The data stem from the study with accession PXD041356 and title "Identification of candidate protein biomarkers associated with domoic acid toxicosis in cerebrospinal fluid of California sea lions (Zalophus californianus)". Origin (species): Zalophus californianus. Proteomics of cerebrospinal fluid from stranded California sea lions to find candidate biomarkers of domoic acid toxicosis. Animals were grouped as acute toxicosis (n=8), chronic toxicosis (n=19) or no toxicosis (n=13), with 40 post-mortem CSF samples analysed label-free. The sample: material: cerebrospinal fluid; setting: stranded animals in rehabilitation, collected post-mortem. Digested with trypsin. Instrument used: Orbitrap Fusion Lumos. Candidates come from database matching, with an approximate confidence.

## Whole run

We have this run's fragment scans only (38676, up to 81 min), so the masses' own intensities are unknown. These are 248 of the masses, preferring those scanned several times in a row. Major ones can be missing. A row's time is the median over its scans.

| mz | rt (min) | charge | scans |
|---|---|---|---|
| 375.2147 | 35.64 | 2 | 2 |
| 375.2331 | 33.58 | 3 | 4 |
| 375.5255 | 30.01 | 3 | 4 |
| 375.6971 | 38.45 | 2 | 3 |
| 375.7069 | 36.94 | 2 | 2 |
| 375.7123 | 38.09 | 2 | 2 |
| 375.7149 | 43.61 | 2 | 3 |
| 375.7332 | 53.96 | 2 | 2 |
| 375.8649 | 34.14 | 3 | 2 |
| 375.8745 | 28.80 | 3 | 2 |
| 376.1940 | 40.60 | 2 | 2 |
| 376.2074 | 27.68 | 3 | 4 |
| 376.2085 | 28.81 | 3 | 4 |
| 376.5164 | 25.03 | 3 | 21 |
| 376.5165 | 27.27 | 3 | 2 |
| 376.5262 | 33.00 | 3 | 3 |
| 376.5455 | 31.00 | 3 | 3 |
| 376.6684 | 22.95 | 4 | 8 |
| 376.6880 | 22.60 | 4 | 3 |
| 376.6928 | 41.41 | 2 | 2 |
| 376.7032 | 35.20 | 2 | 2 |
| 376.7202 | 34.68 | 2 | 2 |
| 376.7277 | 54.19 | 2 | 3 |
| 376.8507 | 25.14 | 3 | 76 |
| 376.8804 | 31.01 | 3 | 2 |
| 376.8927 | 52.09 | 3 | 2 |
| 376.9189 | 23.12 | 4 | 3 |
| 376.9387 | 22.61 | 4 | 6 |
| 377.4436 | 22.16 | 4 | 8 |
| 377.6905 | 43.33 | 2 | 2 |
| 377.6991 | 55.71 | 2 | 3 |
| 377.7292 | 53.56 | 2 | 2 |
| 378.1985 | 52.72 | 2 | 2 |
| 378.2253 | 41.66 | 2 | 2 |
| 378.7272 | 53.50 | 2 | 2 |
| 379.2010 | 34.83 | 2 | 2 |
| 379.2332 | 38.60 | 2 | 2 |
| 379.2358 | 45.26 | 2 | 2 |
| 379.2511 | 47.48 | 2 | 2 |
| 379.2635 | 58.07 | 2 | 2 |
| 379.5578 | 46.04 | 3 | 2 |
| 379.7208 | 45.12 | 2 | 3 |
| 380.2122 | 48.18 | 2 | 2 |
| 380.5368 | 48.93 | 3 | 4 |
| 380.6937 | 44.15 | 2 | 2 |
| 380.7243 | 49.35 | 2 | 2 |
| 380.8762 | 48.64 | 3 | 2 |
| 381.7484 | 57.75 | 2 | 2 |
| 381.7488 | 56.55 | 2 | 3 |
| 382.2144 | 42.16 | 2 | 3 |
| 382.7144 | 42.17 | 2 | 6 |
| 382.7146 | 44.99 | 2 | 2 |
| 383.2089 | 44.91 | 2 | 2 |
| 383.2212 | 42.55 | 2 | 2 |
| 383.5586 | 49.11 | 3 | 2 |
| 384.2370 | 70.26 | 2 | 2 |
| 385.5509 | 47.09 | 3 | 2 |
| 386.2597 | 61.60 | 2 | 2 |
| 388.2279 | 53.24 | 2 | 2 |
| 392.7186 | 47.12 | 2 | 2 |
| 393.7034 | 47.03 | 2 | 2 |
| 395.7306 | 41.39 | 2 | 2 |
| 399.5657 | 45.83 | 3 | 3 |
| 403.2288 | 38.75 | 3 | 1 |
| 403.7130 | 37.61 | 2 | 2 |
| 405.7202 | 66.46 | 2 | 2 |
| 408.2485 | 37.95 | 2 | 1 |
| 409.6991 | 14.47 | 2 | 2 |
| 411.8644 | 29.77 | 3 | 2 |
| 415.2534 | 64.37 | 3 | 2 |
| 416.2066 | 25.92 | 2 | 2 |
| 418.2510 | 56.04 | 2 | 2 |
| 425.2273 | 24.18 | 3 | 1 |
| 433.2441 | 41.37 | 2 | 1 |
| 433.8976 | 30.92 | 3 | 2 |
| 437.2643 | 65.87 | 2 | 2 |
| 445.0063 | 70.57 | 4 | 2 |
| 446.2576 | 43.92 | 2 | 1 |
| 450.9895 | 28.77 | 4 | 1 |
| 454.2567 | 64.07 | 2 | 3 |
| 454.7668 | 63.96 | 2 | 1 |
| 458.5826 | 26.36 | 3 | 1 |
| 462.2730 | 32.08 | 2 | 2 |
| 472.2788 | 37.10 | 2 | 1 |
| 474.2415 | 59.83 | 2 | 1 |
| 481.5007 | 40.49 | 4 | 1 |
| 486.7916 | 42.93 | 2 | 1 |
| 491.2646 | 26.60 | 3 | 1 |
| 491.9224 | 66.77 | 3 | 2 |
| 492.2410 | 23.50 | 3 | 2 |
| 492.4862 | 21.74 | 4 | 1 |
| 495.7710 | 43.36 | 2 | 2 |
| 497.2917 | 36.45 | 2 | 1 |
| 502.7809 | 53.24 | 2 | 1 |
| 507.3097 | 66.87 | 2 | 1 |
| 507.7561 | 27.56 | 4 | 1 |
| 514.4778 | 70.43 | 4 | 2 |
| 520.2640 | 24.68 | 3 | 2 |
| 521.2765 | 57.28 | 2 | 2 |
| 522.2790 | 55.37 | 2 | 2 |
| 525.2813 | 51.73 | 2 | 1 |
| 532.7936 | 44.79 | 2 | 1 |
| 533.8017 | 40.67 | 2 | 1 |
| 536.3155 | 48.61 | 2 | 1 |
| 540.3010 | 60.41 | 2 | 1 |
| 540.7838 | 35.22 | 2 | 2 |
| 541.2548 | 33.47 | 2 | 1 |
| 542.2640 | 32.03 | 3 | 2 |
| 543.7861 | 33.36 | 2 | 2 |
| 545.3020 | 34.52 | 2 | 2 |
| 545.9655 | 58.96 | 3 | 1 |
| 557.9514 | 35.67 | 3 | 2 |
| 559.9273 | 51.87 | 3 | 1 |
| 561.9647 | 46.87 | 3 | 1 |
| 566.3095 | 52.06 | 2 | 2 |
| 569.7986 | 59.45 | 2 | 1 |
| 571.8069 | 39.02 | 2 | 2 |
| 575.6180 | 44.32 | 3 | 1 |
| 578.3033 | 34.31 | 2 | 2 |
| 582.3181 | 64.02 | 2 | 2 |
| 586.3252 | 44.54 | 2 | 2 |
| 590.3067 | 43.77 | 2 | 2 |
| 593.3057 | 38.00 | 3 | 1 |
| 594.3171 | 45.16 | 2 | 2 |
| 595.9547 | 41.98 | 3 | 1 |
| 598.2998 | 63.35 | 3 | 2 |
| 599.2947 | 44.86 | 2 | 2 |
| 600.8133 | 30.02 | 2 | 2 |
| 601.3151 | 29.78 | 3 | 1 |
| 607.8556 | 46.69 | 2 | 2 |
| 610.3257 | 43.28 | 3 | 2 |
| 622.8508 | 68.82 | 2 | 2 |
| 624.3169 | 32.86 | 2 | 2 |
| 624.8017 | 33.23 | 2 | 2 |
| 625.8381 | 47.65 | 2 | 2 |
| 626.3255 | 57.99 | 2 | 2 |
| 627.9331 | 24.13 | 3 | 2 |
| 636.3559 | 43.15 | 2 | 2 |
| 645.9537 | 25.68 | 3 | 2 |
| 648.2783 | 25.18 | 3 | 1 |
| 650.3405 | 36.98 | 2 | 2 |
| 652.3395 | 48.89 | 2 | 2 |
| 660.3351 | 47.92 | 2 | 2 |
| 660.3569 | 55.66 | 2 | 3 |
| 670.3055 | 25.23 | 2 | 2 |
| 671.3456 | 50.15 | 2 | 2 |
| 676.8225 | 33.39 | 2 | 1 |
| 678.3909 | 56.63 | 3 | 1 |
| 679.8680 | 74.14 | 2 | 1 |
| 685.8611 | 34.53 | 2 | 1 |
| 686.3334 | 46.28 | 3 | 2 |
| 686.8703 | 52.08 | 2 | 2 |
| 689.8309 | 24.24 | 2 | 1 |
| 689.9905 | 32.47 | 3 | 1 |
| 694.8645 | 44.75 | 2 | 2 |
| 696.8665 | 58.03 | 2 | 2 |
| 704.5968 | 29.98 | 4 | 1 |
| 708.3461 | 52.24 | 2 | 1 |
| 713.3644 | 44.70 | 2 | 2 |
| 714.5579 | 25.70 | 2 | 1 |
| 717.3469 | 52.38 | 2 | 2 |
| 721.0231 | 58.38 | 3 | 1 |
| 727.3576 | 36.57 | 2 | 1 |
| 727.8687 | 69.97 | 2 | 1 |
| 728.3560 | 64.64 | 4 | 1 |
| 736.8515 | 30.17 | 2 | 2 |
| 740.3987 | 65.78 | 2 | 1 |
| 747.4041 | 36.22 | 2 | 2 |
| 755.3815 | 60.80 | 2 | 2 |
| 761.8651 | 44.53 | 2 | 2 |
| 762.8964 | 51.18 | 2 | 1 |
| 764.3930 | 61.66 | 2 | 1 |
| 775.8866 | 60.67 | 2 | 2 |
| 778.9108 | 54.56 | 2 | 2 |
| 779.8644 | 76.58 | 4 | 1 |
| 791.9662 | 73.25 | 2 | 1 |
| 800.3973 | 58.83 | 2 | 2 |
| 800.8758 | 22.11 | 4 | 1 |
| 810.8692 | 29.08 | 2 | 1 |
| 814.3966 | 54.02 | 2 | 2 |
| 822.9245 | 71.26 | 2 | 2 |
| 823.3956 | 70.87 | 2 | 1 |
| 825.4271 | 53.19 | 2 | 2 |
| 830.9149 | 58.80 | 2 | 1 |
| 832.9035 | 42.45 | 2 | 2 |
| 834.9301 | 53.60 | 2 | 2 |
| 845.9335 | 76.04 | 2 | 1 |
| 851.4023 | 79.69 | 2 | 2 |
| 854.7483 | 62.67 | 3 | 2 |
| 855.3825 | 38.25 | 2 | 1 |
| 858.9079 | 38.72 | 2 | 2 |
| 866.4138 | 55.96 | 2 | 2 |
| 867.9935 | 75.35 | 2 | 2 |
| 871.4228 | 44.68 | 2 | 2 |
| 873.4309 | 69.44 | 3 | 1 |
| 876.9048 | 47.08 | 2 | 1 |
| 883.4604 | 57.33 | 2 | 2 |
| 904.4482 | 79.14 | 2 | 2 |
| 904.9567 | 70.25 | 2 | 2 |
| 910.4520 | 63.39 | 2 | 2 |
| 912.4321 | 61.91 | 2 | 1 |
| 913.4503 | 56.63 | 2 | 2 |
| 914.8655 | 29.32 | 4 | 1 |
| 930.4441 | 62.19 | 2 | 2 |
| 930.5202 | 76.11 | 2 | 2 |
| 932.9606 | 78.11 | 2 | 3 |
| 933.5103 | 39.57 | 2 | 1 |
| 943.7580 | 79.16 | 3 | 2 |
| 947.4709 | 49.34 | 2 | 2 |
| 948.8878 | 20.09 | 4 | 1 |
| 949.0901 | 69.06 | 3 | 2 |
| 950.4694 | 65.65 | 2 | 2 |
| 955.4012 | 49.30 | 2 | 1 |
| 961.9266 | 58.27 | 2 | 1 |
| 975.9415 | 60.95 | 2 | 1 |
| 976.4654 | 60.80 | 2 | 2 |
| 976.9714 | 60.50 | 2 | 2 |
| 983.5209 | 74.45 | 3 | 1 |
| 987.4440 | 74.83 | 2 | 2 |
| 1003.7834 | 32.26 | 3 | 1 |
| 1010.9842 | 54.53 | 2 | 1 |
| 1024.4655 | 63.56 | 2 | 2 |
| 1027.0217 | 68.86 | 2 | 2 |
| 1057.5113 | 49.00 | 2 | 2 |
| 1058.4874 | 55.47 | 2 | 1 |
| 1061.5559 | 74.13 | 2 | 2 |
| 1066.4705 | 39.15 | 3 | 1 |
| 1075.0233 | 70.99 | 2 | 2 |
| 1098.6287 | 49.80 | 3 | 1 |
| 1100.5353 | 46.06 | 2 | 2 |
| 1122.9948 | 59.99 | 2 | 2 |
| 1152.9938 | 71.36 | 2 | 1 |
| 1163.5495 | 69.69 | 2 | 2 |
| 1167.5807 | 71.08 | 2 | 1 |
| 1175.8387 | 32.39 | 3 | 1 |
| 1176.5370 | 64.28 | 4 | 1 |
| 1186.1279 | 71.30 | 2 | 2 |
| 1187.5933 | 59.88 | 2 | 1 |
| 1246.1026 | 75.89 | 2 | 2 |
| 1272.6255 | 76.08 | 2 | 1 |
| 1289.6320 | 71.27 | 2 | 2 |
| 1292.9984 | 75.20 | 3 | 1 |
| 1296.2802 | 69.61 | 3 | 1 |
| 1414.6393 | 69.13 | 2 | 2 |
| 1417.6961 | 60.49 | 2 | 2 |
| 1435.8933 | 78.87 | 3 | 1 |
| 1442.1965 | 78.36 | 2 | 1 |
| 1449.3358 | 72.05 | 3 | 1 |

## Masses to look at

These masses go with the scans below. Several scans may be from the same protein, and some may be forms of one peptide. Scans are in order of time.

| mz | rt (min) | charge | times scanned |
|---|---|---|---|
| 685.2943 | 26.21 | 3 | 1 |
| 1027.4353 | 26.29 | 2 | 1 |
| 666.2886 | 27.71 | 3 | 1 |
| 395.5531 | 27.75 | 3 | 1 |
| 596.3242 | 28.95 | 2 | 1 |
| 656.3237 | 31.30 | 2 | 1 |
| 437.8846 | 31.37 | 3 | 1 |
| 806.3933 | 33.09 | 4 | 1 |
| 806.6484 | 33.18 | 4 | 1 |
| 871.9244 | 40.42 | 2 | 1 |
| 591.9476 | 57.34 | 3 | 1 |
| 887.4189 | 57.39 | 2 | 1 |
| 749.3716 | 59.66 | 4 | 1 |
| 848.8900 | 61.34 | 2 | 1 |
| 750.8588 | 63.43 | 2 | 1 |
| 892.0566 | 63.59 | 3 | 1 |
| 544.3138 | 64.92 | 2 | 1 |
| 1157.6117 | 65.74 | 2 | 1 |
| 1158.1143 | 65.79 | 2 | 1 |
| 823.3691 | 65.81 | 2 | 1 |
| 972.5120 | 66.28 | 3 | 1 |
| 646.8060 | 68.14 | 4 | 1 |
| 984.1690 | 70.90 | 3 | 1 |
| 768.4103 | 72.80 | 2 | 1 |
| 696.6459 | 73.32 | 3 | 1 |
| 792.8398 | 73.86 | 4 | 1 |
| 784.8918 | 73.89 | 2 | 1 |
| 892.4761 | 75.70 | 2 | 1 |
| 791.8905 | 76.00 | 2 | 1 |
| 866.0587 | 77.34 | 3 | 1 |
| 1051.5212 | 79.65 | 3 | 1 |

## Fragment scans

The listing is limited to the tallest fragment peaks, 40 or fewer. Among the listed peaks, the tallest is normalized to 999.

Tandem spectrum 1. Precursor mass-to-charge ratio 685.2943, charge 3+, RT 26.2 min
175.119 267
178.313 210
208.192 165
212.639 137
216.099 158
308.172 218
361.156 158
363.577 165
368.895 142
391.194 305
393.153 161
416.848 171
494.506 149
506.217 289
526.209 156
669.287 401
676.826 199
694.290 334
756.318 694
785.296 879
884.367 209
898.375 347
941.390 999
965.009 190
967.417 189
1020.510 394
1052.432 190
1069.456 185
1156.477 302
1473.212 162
What each peak is:
941.390,y8
785.296,b9
756.318,y6
669.287,y5
898.375,b10
391.194,y3
1156.477,y10
506.217,y4
175.119,y1
884.367,y7
1052.432,y9-NH3
967.417,b11-H2O
1069.456,y9
393.153,b9²⁺
216.099,int(SQ)
361.156,int(C[Carbamidomethyl]IS)
Possible sequences:
#1 ATGHSGGGC[Carbamidomethyl]ISQGQSYDTDR [near certain]
Source protein: protein-ribulosamine 3-kinase (LOC113908062, A0A6J2AVY5)

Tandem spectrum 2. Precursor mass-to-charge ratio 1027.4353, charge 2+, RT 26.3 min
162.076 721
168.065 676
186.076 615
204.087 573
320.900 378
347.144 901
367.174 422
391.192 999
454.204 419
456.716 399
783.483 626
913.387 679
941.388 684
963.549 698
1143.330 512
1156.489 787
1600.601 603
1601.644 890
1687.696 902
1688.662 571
Same neutral mass as scan 1, in a different charge state and at about the same time. Shared peaks include that scan's y3, y8 and y10.
What each peak is:
391.192,y3
1687.696,y16
1156.489,y10
941.388,y8
367.174,b4
454.204,b5
Possible sequences:
#1 ATGHSGGGC[Carbamidomethyl]ISQGQSYDTDR [very likely]
Source protein: protein-ribulosamine 3-kinase (LOC113908062, A0A6J2AVY5)

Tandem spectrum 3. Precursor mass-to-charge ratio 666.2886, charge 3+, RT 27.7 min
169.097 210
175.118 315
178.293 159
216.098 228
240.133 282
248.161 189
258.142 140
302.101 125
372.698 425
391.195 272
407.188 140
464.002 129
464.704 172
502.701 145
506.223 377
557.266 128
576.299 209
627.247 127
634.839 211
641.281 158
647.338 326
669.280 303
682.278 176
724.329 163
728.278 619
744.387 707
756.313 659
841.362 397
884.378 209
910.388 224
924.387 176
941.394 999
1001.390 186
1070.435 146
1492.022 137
Relative to scan 1, this peptide measures about 57.02 Da lighter. Shared peaks include that scan's y1, y3, y4, y5, y6, y7 and y8. Shifted by that mass: scan 1's b9 to 728.278, b10 to 841.362.
What each peak is:
941.394,y8
756.313,y6
728.278,b9
841.362,b10
506.223,y4
175.118,y1
669.280,y5
391.195,y3
216.098,int(SQ)
910.388,b11-H2O
884.378,y7
924.387,y8-NH3
464.704,b11²⁺
Possible sequences:
#1 ATGHSGGGCISQGQSYDTDR [near certain]
Source protein: protein-ribulosamine 3-kinase (LOC113908062, A0A6J2AVY5)

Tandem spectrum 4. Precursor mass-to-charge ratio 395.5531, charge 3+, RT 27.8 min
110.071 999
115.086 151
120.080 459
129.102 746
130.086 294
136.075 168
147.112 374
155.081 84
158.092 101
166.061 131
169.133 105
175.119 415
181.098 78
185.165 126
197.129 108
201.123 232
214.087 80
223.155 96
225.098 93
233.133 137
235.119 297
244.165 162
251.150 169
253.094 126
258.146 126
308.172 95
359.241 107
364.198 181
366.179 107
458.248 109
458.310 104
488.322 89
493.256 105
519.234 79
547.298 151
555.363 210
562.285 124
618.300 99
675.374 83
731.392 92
What each peak is:
110.071,imm(H)
129.102,y1-H2O
120.080,imm(F)
147.112,y1
130.086,y1-NH3
258.146,y2-NH3
562.285,y5
493.256,b4-NH3
675.374,y6
Possible sequences:
#1 KFPHLSEAQK [very likely]
Source protein: Large ribosomal subunit protein uL29m (MRPL47, A0A6J2CD45)
Apparently also in the isolation window: HDLQHPVIAR/3 at m/z 395.89, with y1 175.119, b2 253.094, y3 359.241, b3 366.179, y4 458.310, y5 555.363

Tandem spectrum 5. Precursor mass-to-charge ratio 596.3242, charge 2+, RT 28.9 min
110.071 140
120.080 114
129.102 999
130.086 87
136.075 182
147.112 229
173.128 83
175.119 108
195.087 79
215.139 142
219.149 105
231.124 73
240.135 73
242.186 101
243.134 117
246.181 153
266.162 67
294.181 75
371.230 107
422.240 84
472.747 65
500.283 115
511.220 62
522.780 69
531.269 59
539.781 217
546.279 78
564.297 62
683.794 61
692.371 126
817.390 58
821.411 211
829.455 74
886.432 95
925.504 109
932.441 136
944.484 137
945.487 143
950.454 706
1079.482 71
What each peak is:
129.102,y1-H2O
950.454,y8
147.112,y1
539.781,y9²⁺
821.411,y7
932.441,y8-H2O
692.371,y6
120.080,imm(F)
371.230,b3
242.186,b2
130.086,y1-NH3
422.240,y3
294.181,y2
531.269,y9-NH3²⁺
Possible sequences:
#1 LKEEGNVQFK [near certain]
Source protein: Tetratricopeptide repeat protein 1 (TTC1, A0A6J2DVJ8)

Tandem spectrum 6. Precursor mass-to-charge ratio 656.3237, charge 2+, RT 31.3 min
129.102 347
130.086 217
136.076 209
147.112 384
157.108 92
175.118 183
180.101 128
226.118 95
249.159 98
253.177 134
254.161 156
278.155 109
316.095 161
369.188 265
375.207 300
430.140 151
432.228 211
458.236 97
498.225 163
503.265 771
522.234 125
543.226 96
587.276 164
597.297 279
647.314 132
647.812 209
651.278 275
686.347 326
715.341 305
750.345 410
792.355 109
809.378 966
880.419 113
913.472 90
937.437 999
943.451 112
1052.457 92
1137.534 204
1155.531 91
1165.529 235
What each peak is:
937.437,b9
809.378,b7
503.265,y5
147.112,y1
129.102,y1-H2O
715.341,y7
375.207,y3
597.297,b5
369.188,b3
1165.529,b11
130.086,y1-NH3
432.228,y4
647.812,parent-NH3²⁺
1137.534,y11-H2O
498.225,b4
254.161,b2
647.314,parent-H2O²⁺
880.419,b8
943.451,y9
278.155,y2
792.355,b7-NH3
226.118,int(AGP)
1155.531,y11
Possible sequences:
#1 RPDEVPDAGPMK [near certain]
Source protein: Neuroplastin (NPTN, A0A6J2B986)

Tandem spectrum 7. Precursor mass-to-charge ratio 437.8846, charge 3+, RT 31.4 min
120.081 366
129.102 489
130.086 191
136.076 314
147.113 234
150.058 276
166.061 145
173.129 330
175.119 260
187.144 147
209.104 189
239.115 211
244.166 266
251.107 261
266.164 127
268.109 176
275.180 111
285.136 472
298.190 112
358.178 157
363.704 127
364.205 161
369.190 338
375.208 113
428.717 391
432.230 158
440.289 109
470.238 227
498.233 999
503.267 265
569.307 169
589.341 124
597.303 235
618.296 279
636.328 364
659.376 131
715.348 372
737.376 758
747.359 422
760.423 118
Same neutral mass as scan 6, in a different charge state and at about the same time. Recurring here: that scan's b3, b4, b5, y1, y3, y4, y5 and y7.
What each peak is:
498.233,b4
129.102,y1-H2O
715.348,y7
369.190,b3
618.296,y6
503.267,y5
597.303,b5
147.113,y1
470.238,a4
130.086,y1-NH3
569.307,a5
432.230,y4
358.178,y7²⁺
375.208,y3
Possible sequences:
#1 RPDEVPDAGPMK [near certain]
Source protein: Neuroplastin (NPTN, A0A6J2B986)

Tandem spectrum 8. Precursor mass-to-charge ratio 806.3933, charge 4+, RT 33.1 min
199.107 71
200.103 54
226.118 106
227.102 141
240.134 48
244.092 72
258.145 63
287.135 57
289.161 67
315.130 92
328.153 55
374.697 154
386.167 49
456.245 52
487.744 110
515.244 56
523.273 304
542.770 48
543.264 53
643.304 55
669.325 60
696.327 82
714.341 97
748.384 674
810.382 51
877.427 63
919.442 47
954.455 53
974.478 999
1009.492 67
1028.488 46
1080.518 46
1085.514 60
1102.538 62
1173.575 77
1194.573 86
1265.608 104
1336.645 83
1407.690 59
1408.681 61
What each peak is:
974.478,y9
748.384,y7
523.273,y5
374.697,y7²⁺
227.102,int(PE)
487.744,y9²⁺
226.118,int(QP)
714.341,b8
315.130,int(ADQ)
696.327,b8-H2O
1173.575,y11
244.092,int(DQ)
199.107,int(PE-CO)
289.161,y3
877.427,y8
258.145,b3
1102.538,y10
1085.514,y10-NH3
287.135,int(GSAA)
515.244,b6
643.304,b7
328.153,int(PET)
200.103,int(QA)
543.264,y10-NH3²⁺
954.455,b21²⁺
456.245,int(PETK)
386.167,int(AADQ)
240.134,b3-H2O
542.770,y10-H2O²⁺
Possible sequences:
#1 LGSAADQAPETKPGAQAEGGAAAAQPEPQPHGGR [very likely]
Source protein: Telomeric repeat-binding factor 2-interacting protein 1 (LOC113935547, A0A6J2EYU4)

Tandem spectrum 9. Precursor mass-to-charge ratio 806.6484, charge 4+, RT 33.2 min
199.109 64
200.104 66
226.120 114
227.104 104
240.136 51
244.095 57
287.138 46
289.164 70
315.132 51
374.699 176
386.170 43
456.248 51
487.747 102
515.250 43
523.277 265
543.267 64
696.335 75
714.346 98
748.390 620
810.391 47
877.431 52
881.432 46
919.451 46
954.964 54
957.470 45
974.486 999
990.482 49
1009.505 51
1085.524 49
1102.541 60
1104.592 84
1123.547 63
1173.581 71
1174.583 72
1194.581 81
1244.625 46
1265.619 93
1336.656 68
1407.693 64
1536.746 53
What each peak is:
974.486,y9
748.390,y7
523.277,y5
374.699,y7²⁺
226.120,int(QP)
227.104,int(PE)
487.747,y9²⁺
714.346,b8
696.335,b8-H2O
1174.583,y11 isotope
1173.581,y11
289.164,y3
200.104,int(QA)
543.267,y10-NH3²⁺
199.109,int(PE-CO)
1102.541,y10
244.095,int(DQ)
877.431,y8
456.248,int(PETK)
240.136,b3-H2O
315.132,int(ADQ)
1085.524,y10-NH3
881.432,b19-H2O²⁺
287.138,int(GSAA)
1244.625,y12
515.250,b6
386.170,int(AADQ)
Possible sequences:
#1 LGSAADQAPETKPGAQAEGGAAAAQPEPQPHGGR isolated at M+1 [very likely]
Source protein: Telomeric repeat-binding factor 2-interacting protein 1 (LOC113935547, A0A6J2EYU4)

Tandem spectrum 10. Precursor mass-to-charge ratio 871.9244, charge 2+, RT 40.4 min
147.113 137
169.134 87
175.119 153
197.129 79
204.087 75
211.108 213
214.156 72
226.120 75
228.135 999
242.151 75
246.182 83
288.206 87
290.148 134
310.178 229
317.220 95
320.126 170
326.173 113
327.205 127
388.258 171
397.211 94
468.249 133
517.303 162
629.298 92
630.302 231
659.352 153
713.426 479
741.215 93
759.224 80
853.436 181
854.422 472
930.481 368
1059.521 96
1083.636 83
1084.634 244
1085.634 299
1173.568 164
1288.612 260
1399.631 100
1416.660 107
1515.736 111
What each peak is:
228.135,b2
713.426,y7
930.481,y9
1288.612,y12
310.178,b3-NH3
211.108,b2-NH3
388.258,y4
1173.568,y11
517.303,y5
147.113,y1
468.249,int(PVEAA)
327.205,b3
326.173,int(PVE)
1515.736,y14
1416.660,y13
1399.631,y13-NH3
1059.521,y10
317.220,y3
397.211,int(PVEA)
169.134,int(PV-CO)
246.182,y2
197.129,int(PV)
242.151,int(AAV)
Possible sequences:
#1 VQVQDNEGC[Carbamidomethyl]PVEAAVK [near certain]
Source protein: Filamin-A isoform X1 (FLNA, A0A6J2EA58)

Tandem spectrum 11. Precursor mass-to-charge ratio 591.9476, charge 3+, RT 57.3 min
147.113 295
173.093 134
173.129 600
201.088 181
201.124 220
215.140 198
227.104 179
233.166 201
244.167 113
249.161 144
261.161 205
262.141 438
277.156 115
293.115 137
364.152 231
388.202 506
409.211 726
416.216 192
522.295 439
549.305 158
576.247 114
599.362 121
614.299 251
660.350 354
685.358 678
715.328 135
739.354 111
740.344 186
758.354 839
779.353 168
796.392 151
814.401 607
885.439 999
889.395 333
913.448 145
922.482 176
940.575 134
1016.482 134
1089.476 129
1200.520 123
What each peak is:
885.439,y7
758.354,b8
409.211,y3
685.358,y5
814.401,y6
388.202,b4
522.295,y4
262.141,y2
889.395,b9
147.113,y1
614.299,b6
364.152,int(AEY)
261.161,int(LF)
233.166,int(LF-CO)
740.344,b8-H2O
201.088,int(AE)
227.104,int(PE)
796.392,y6-H2O
249.161,int(YL-CO)
293.115,int(EY)
173.093,int(AE-CO)
1016.482,y8
1089.476,b11
277.156,int(YL)
Possible sequences:
#1 KMGAPESGMAEYLFDK [near certain]
Source protein: Ferritin (FTH1, A0A6P9FEK0)

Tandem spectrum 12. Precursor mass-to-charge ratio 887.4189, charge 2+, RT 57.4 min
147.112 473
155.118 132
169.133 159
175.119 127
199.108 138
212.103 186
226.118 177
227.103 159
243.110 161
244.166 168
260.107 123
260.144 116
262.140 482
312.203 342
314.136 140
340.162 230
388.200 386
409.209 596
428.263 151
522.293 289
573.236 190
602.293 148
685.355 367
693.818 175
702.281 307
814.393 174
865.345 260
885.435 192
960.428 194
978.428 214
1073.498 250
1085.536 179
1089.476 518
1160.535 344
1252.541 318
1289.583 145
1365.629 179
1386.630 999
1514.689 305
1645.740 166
Same neutral mass as scan 11, in a different charge state and at about the same time. Shared peaks include that scan's b11, y1, y2, y3, y4, y5, y6 and y7.
What each peak is:
1386.630,y12
409.209,y3
1089.476,b11
262.140,y2
147.112,y1
388.200,b4
685.355,y5
1160.535,y10
1252.541,b12
1514.689,y14
522.293,y4
1073.498,y9
960.428,b10
885.435,y7
573.236,int(PESGMA)
1365.629,b13
226.118,int(GAP)
693.818,y12²⁺
814.393,y6
1645.740,y15
227.103,int(PE)
1289.583,y11
314.136,int(PES)
199.108,int(PE-CO)
260.107,int(MGA)
260.144,b2
Possible sequences:
#1 KMGAPESGMAEYLFDK [near certain]
Source protein: Ferritin (FTH1, A0A6P9FEK0)

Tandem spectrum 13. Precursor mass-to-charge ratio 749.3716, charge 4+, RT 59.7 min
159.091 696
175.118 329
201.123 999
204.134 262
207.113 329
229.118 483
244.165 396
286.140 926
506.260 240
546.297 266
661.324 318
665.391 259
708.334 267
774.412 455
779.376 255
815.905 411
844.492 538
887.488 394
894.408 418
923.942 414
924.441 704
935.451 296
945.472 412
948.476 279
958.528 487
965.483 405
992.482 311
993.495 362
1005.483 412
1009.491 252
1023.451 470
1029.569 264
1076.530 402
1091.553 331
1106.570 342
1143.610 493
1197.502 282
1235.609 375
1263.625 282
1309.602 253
What each peak is:
1023.451,y9
894.408,y8
1005.483,y18-NH3²⁺
945.472,y17²⁺
175.118,y1
708.334,b6
779.376,y7
1309.602,y12
Possible sequences:
#1 TGTYRQ[Deamidated]LFHPEQLITGKEDAANNYAR [toss-up]
#2 TGTYRQLFHPEQLITGKEDAANNYAR isolated at M+1 [long shot]
#3 TGTYR[Deamidated]QLFHPEQLITGKEDAANNYAR [long shot]
Source protein: Tubulin alpha chain (LOC113922330, A0A6P9FFQ6), if the peptide is right

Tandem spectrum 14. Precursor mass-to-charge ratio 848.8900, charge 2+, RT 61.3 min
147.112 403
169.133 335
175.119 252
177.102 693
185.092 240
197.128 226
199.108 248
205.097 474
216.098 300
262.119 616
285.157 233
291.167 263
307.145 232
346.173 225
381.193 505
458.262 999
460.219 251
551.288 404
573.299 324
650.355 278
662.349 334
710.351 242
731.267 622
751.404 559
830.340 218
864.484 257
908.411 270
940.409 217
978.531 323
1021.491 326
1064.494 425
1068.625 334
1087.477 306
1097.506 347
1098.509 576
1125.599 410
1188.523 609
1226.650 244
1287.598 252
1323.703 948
What each peak is:
147.112,y1
1021.491,y9
908.411,y8
291.167,y3
185.092,b2-H2O
Possible sequences:
#1 TTTNEELEDMLESGK [likely]
Source protein: Syntaxin-1B (STX1B, A0A6J2ESN3), if the peptide is right
Apparently also in the isolation window: STGGAPTFNITVTMTAK/2 at m/z 848.93, with y5 551.288, y6 650.355, y7 751.404, y8 864.484, y9 978.531, y10 1125.599, y11 1226.650, y12 1323.703

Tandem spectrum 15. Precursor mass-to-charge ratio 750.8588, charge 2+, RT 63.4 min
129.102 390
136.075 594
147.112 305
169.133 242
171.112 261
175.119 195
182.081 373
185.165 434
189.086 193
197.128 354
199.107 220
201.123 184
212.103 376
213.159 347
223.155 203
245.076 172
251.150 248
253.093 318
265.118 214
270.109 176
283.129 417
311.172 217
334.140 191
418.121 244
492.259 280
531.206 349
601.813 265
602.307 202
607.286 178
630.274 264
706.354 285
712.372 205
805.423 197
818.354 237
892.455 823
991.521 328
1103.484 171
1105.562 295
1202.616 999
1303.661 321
What each peak is: -
Possible sequences: unidentified

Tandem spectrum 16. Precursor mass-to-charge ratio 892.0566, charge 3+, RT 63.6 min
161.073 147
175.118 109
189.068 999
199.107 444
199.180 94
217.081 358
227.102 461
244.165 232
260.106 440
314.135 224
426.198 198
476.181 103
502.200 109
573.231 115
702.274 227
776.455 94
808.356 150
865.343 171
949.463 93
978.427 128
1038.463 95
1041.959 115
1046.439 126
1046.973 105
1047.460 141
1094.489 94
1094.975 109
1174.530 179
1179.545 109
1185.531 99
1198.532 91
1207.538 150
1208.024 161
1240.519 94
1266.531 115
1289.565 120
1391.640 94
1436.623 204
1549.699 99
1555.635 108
What each peak is:
189.068,b2
227.102,int(PE)
199.107,int(PE-CO)
260.106,b3
217.081,y2-H2O
314.135,int(PES)
1436.623,y13
1174.530,y11
1207.538,y22²⁺
161.073,a2
1046.439,y10
1289.565,y12
1041.959,y19-H2O²⁺
573.231,b6
1549.699,y14
1094.489,y20²⁺
1198.532,y22-H2O²⁺
Possible sequences:
#1 MGAPESGMAEYLFDKHTLGNSDSES isolated at M+1 [very likely]
Source protein: Ferritin (FTH1, A0A6P9FEK0)

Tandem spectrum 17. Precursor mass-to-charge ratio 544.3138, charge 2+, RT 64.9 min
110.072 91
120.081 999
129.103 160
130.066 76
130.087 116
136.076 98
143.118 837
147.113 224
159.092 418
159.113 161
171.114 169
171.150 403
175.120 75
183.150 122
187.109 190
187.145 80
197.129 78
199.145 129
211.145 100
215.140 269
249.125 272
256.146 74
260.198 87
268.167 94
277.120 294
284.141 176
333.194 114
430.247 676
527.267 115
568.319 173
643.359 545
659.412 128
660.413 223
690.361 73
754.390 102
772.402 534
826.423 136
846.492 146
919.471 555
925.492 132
What each peak is:
159.092,imm(W)
215.140,a2
147.113,y1
129.103,y1-H2O
659.412,y6
130.087,y1-NH3
260.198,y2
Possible sequences:
#1 ELWSALQLK [very likely]
Source protein: protein-ribulosamine 3-kinase (LOC113908062, A0A6J2AVY5)

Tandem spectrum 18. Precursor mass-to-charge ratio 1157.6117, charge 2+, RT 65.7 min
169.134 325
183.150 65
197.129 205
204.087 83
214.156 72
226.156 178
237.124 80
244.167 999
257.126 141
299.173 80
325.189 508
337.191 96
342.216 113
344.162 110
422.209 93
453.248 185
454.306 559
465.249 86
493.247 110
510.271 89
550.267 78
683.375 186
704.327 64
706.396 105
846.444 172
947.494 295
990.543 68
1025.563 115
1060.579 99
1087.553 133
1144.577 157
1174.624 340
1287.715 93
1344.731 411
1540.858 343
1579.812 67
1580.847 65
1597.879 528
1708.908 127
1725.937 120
What each peak is:
244.167,y2
454.306,y4
1597.879,y16
325.189,int(PVQ)
1344.731,y13
1540.858,y15
1174.624,y11
169.134,int(PV-CO)
947.494,y9
197.129,int(PV)
683.375,y7
453.248,int(PVQQ)
226.156,y2-H2O
846.444,y8
257.126,int(QQ)
1708.908,y17-NH3
1725.937,y17
1025.563,y20²⁺
344.162,b3-H2O
1060.579,y10
1287.715,y12
510.271,int(PVQQG)
237.124,a2
1580.847,y16-NH3
Possible sequences:
#1 YTPVQQGPVGINITYGGDPIPK [near certain]
Source protein: Filamin-A isoform X1 (FLNA, A0A6J2EA58)

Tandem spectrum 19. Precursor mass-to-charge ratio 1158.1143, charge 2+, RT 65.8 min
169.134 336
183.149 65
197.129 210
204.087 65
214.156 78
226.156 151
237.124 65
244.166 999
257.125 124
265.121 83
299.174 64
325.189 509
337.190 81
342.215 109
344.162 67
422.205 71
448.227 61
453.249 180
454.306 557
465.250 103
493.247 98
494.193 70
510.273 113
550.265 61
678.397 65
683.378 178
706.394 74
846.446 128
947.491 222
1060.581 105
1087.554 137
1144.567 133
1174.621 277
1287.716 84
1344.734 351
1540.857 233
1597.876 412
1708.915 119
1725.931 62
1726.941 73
What each peak is:
244.166,y2
454.306,y4
325.189,int(PVQ)
1597.876,y16
1344.734,y13
169.134,int(PV-CO)
1174.621,y11
1540.857,y15
947.491,y9
197.129,int(PV)
453.249,int(PVQQ)
683.378,y7
226.156,y2-H2O
846.446,y8
257.125,int(QQ)
1708.915,y17-NH3
510.273,int(PVQQG)
1060.581,y10
1287.716,y12
265.121,b2
1726.941,y17 isotope
344.162,b3-H2O
237.124,a2
1725.931,y17
Possible sequences:
#1 YTPVQQGPVGINITYGGDPIPK isolated at M+1 [near certain]
Source protein: Filamin-A isoform X1 (FLNA, A0A6J2EA58)

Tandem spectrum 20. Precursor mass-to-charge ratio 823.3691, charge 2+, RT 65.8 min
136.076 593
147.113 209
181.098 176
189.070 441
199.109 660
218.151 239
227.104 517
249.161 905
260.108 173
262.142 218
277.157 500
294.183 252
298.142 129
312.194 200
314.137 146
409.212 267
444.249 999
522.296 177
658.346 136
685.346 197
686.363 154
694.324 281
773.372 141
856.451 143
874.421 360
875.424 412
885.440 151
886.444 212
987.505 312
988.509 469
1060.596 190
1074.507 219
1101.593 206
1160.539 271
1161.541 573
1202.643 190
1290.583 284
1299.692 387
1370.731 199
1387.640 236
Compared with scan 11, this peptide measures about 128.10 Da lighter. Recurring here: scan 11's y1, y2, y3, y4 and y7. Moved by the same mass: that scan's b4 to 260.108 (b3 here).
What each peak is:
136.076,imm(Y)
189.070,b2
1160.539,y10
409.212,y3
262.142,y2
147.113,y1
522.296,y4
260.108,b3
885.440,y7
314.137,int(PES)
298.142,int(APE)
Possible sequences:
#1 MGAPESGMAEYLFDK [near certain]
Source protein: Ferritin (FTH1, A0A6P9FEK0)
Apparently also in the isolation window: YIAPTILTDVDPEAK/2 at m/z 823.44, with y2 218.151, b2 277.157, y4 444.249, y6 658.346, y7 773.372, y8 874.421, y9 987.505, b11 1202.643, b12 1299.692

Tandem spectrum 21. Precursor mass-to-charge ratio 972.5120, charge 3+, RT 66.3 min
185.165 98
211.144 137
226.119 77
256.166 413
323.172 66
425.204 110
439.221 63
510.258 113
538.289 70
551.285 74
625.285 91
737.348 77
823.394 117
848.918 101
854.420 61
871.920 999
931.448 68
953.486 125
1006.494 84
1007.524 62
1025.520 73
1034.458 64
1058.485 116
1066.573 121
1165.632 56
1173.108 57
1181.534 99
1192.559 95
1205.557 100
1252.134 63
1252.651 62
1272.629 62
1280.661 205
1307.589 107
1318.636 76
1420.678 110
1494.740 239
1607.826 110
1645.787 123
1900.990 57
What each peak is:
256.166,b3
1494.740,y13
1280.661,y24²⁺
510.258,y4
1607.826,y14
625.285,y5
1025.520,y9
1252.134,y23²⁺
439.221,y3
1007.524,y18²⁺
1173.108,y21²⁺
1900.990,y17
Possible sequences:
#1 AALVGGTTMVIGHVLPDKETSLVDAYEK isolated at M+1 [very likely]
Source protein: Dihydropyrimidinase-related protein 5 (DPYSL5, A0A6J2FJC8)

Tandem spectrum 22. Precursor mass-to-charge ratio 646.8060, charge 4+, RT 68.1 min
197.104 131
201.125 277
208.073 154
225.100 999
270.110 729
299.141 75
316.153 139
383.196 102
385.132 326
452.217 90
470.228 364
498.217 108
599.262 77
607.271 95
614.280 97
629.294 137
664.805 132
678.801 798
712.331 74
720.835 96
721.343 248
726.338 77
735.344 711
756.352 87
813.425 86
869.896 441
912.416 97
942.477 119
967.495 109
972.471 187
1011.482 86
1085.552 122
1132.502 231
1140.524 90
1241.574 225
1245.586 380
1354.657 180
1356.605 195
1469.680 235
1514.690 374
What each peak is:
1241.574,y11-NH3
1354.657,y12-NH3
942.477,y8
720.835,b12²⁺
607.271,b10²⁺
756.352,b13²⁺
813.425,y7
Possible sequences:
#1 KPDRDDWENGLNAMECALHLEK [toss-up]
Source protein: Ferritin (FTH1, A0A6P9FEK0), if the peptide is right

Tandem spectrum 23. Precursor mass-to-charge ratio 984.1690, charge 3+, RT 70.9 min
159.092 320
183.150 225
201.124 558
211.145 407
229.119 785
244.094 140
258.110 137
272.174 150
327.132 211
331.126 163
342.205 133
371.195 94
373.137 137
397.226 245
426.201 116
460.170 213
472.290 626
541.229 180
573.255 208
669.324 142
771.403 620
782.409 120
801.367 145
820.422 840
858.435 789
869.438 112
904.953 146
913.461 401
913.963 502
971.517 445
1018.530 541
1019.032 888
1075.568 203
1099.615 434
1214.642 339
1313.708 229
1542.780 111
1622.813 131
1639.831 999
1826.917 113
What each peak is: -
Possible sequences: no confident match

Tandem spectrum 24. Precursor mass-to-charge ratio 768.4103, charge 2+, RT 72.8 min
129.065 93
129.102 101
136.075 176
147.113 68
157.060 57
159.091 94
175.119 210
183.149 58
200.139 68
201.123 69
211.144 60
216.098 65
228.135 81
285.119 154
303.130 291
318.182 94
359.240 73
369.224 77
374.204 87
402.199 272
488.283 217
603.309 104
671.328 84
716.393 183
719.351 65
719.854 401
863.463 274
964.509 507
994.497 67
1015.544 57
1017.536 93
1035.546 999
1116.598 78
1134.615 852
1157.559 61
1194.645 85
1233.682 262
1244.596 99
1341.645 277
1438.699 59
What each peak is:
1035.546,y9
1134.615,y10
964.509,y8
303.130,b3
863.463,y7
402.199,b4
1233.682,y11
488.283,y4
175.119,y1
716.393,y6
285.119,b3-H2O
603.309,y5
1017.536,y9-H2O
374.204,a4
228.135,int(QV)
1116.598,y10-H2O
359.240,y3
200.139,int(QV-CO)
216.098,int(SQ)
157.060,b2-H2O
Possible sequences:
#1 SSQVVATFLDELAR [near certain]
Source protein: Thimet oligopeptidase (THOP1, A0A6J2C2Q4)

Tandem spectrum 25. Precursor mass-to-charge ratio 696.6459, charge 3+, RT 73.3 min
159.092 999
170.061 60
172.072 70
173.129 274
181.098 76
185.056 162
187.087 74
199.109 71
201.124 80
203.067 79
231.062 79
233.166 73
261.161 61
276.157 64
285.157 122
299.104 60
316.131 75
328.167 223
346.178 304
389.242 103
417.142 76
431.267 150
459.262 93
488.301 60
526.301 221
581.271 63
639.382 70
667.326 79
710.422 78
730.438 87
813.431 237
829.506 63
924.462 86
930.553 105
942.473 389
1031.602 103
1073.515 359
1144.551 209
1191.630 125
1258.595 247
What each peak is:
159.092,imm(W)
942.473,y8
1073.515,y9
1258.595,y11
813.431,y7
526.301,y4
1144.551,y10
285.157,int(NGL)
389.242,y3
924.462,y8-H2O
231.062,b2
203.067,a2
710.422,y6
417.142,b3
316.131,int(WE)
172.072,int(NG)
639.382,y5
276.157,y2
Possible sequences:
#1 DDWENGLNAMECALHLEK [near certain]
Source protein: Ferritin (FTH1, A0A6P9FEK0)

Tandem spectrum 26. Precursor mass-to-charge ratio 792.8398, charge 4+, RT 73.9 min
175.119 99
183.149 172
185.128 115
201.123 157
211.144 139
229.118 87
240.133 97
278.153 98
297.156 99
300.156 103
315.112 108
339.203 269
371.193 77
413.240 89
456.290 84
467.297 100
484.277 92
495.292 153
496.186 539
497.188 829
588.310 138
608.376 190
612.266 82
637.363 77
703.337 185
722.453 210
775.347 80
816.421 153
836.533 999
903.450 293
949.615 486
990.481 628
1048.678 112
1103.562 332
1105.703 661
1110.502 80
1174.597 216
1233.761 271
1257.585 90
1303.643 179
What each peak is: -
Possible sequences: unknown

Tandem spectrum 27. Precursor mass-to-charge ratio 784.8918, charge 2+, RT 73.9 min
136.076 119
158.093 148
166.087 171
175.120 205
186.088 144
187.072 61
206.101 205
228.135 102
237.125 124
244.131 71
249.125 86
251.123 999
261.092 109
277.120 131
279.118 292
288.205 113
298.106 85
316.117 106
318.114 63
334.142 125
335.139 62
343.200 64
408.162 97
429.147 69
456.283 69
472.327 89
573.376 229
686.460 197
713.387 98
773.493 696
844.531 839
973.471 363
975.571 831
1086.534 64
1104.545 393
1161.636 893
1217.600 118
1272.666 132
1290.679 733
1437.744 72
What each peak is:
251.123,a2
1161.636,y11
844.531,y8
975.571,y9
1290.679,y12
773.493,y7
279.118,b2
573.376,y5
175.120,y1
686.460,y6
158.093,y1-NH3
1272.666,y12-H2O
277.120,int(FE)
334.142,int(FEG)
288.205,y2
261.092,int(EM)
316.117,int(EGE)
408.162,b3
472.327,y4
249.125,int(FE-CO)
298.106,int(EGE-H2O)
1437.744,y13
318.114,int(GEM)
187.072,int(EG)
Possible sequences:
#1 MFEGEMASLTAILR [very likely]
Source protein: protein-ribulosamine 3-kinase (LOC113908062, A0A6J2AVY5)

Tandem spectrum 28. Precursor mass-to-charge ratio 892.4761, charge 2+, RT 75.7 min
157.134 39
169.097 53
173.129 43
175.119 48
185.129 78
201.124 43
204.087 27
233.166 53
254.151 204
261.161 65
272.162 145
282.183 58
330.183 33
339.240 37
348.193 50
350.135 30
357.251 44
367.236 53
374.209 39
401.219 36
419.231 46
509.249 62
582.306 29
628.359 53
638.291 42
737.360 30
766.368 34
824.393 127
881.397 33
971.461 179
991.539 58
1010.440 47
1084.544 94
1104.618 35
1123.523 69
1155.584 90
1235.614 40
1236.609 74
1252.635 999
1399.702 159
What each peak is:
1252.635,y11
254.151,b3-H2O
971.461,y8
1399.702,y12
272.162,b3
824.393,y7
1084.544,y9
1155.584,y10
185.129,b2
261.161,int(LF)
509.249,y4
282.183,int(PAL)
169.097,int(PA)
367.236,b4-H2O
233.166,int(LF-CO)
348.193,int(SLF)
175.119,y1
419.231,int(ASLF)
201.124,int(SL)
173.129,int(SL-CO)
638.291,y5
1235.614,y11-NH3
157.134,a2
330.183,int(SLF-H2O)
737.360,y6
Possible sequences:
#1 LASLFPALFSVENYGR [near certain]
Source protein: Multiple inositol polyphosphate phosphatase 1 (MINPP1, A0A6J2D9I7)
Apparently also in the isolation window: ADYAQLLEDMQNAFR/2 at m/z 892.92, with b3 350.135, y6 766.368, y7 881.397, y8 1010.440, y9 1123.523, y10 1236.609

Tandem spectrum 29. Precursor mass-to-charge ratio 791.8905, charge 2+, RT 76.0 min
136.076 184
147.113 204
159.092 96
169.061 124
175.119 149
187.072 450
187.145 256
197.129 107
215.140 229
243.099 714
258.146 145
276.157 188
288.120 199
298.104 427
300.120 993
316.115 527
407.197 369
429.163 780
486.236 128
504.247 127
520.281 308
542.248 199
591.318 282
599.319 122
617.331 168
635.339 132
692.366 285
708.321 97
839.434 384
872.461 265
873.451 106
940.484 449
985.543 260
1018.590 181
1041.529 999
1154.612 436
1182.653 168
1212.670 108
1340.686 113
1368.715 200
What each peak is:
1041.529,y9
300.120,b3
429.163,b4
243.099,b2
316.115,int(EGE)
187.072,int(EG)
940.484,y8
1154.612,y10
298.104,int(EGE-H2O)
839.434,y7
407.197,y3
520.281,y4
692.366,y6
591.318,y5
187.145,int(IT-CO)
215.140,int(IT)
147.113,y1
542.248,b5
276.157,y2
258.146,y2-H2O
169.061,int(EG-H2O)
1340.686,y12
197.129,int(IT-H2O)
Possible sequences:
#1 [Acetyl]-AEGEITTFTALMEK [near certain]
Source protein: Fibroblast growth factor (FGF1, A0A6J2DX82)

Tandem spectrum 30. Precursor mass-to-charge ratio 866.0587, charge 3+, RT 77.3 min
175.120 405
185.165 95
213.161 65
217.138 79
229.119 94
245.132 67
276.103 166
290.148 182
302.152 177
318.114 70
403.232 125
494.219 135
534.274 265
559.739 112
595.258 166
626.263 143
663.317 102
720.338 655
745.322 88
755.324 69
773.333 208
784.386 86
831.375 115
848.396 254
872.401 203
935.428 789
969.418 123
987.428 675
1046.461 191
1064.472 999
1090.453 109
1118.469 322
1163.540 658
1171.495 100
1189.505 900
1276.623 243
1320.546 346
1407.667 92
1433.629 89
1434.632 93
What each peak is:
1064.472,y9
1189.505,b10
935.428,y8
987.428,b8
1163.540,y10
720.338,y6
175.120,y1
1320.546,b11
1118.469,b9
534.274,y4
848.396,y7
1276.623,y11
773.333,b6
872.401,b7
1046.461,y9-H2O
290.148,y2
595.258,b10²⁺
626.263,b5
494.219,b8²⁺
403.232,y3
969.418,b8-H2O
831.375,b14²⁺
559.739,b9²⁺
663.317,y5
1171.495,b10-H2O
185.165,int(LV-CO)
229.119,int(VE)
1434.632,b12 isotope
1407.667,y12
1433.629,b12
217.138,int(ML-CO)
318.114,int(DMA)
755.324,b6-H2O
245.132,int(ML)
213.161,int(LV)
Possible sequences:
#1 ELHDMFVDMAMLVESQGEMIDR [near certain]
Source protein: Syntaxin-1B (STX1B, A0A6J2ESN3)

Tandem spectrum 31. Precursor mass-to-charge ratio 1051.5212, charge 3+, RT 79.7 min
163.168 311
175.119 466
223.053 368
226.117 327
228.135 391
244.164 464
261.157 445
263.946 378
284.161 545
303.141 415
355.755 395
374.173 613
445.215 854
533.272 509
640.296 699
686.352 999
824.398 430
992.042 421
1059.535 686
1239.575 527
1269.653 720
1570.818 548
What each peak is: -
Possible sequences: unidentified

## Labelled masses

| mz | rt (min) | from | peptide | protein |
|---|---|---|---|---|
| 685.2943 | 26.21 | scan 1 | ATGHSGGGC[Carbamidomethyl]ISQGQSYDTDR | protein-ribulosamine 3-kinase (A0A6J2AVY5) |
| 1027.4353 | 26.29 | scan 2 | ATGHSGGGC[Carbamidomethyl]ISQGQSYDTDR | protein-ribulosamine 3-kinase (A0A6J2AVY5) |
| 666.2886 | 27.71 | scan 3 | ATGHSGGGCISQGQSYDTDR | protein-ribulosamine 3-kinase (A0A6J2AVY5) |
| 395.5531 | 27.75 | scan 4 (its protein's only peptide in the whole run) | KFPHLSEAQK | MRPL47 (rests on one peptide) |
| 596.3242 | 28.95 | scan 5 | LKEEGNVQFK | TTC1 |
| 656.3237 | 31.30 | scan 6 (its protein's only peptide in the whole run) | RPDEVPDAGPMK | NPTN (rests on one peptide) |
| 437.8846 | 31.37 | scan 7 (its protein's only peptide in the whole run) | RPDEVPDAGPMK | NPTN (rests on one peptide) |
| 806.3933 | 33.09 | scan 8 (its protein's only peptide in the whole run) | LGSAADQAPETKPGAQAEGGAAAAQPEPQPHGGR | Telomeric repeat-binding factor 2-interacting protein 1 (A0A6J2EYU4) (rests on one peptide) |
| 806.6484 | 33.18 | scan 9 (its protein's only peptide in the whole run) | LGSAADQAPETKPGAQAEGGAAAAQPEPQPHGGR isolated at M+1 | Telomeric repeat-binding factor 2-interacting protein 1 (A0A6J2EYU4) (rests on one peptide) |
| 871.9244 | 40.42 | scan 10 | VQVQDNEGC[Carbamidomethyl]PVEAAVK | FLNA |
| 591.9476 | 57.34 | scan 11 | KMGAPESGMAEYLFDK | FTH1 |
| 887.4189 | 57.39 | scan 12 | KMGAPESGMAEYLFDK | FTH1 |
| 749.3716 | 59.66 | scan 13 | TGTYRQ[Deamidated]LFHPEQLITGKEDAANNYAR (only a guess) | Tubulin alpha chain (A0A6P9FFQ6), if the peptide is right |
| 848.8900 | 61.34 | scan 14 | TTTNEELEDMLESGK (uncertain) | STX1B, if the peptide is right |
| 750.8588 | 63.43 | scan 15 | unassigned | - |
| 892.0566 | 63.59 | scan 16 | MGAPESGMAEYLFDKHTLGNSDSES isolated at M+1 | FTH1 |
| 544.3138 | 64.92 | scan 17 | ELWSALQLK | protein-ribulosamine 3-kinase (A0A6J2AVY5) |
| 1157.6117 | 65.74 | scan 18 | YTPVQQGPVGINITYGGDPIPK | FLNA |
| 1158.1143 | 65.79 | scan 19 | YTPVQQGPVGINITYGGDPIPK isolated at M+1 | FLNA |
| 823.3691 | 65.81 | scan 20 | MGAPESGMAEYLFDK | FTH1 |
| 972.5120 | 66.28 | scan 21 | AALVGGTTMVIGHVLPDKETSLVDAYEK isolated at M+1 | DPYSL5 |
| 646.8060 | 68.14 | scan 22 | KPDRDDWENGLNAMECALHLEK (uncertain) | FTH1, if the peptide is right |
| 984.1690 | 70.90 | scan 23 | unassigned | - |
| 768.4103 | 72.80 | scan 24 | SSQVVATFLDELAR | THOP1 |
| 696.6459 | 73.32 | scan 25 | DDWENGLNAMECALHLEK | FTH1 |
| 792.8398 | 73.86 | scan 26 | unassigned | - |
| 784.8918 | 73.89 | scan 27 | MFEGEMASLTAILR | protein-ribulosamine 3-kinase (A0A6J2AVY5) |
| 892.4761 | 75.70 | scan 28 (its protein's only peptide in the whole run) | LASLFPALFSVENYGR | MINPP1 (rests on one peptide) |
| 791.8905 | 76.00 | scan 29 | [Acetyl]-AEGEITTFTALMEK | FGF1 |
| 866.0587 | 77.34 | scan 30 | ELHDMFVDMAMLVESQGEMIDR | STX1B |
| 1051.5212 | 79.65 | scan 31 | unassigned | - |

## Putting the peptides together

- Scans 1, 2, 3, 17 and 27: 3 peptides of protein-ribulosamine 3-kinase (LOC113908062, A0A6J2AVY5). These scans cover residues 16-35, 51-64 and 191-199 of its 309 residues.
- Scans 10, 18 and 19: 2 peptides of Filamin-A isoform X1 (FLNA, A0A6J2EA58). These scans cover residues 709-724 and 937-958 of its 2646 residues.
- Scans 11, 12, 16, 20 and 25: 4 peptides of Ferritin (FTH1, A0A6P9FEK0). These scans cover residues 218-235 and 284-309 of its 309 residues. Scan 22 may belong here too.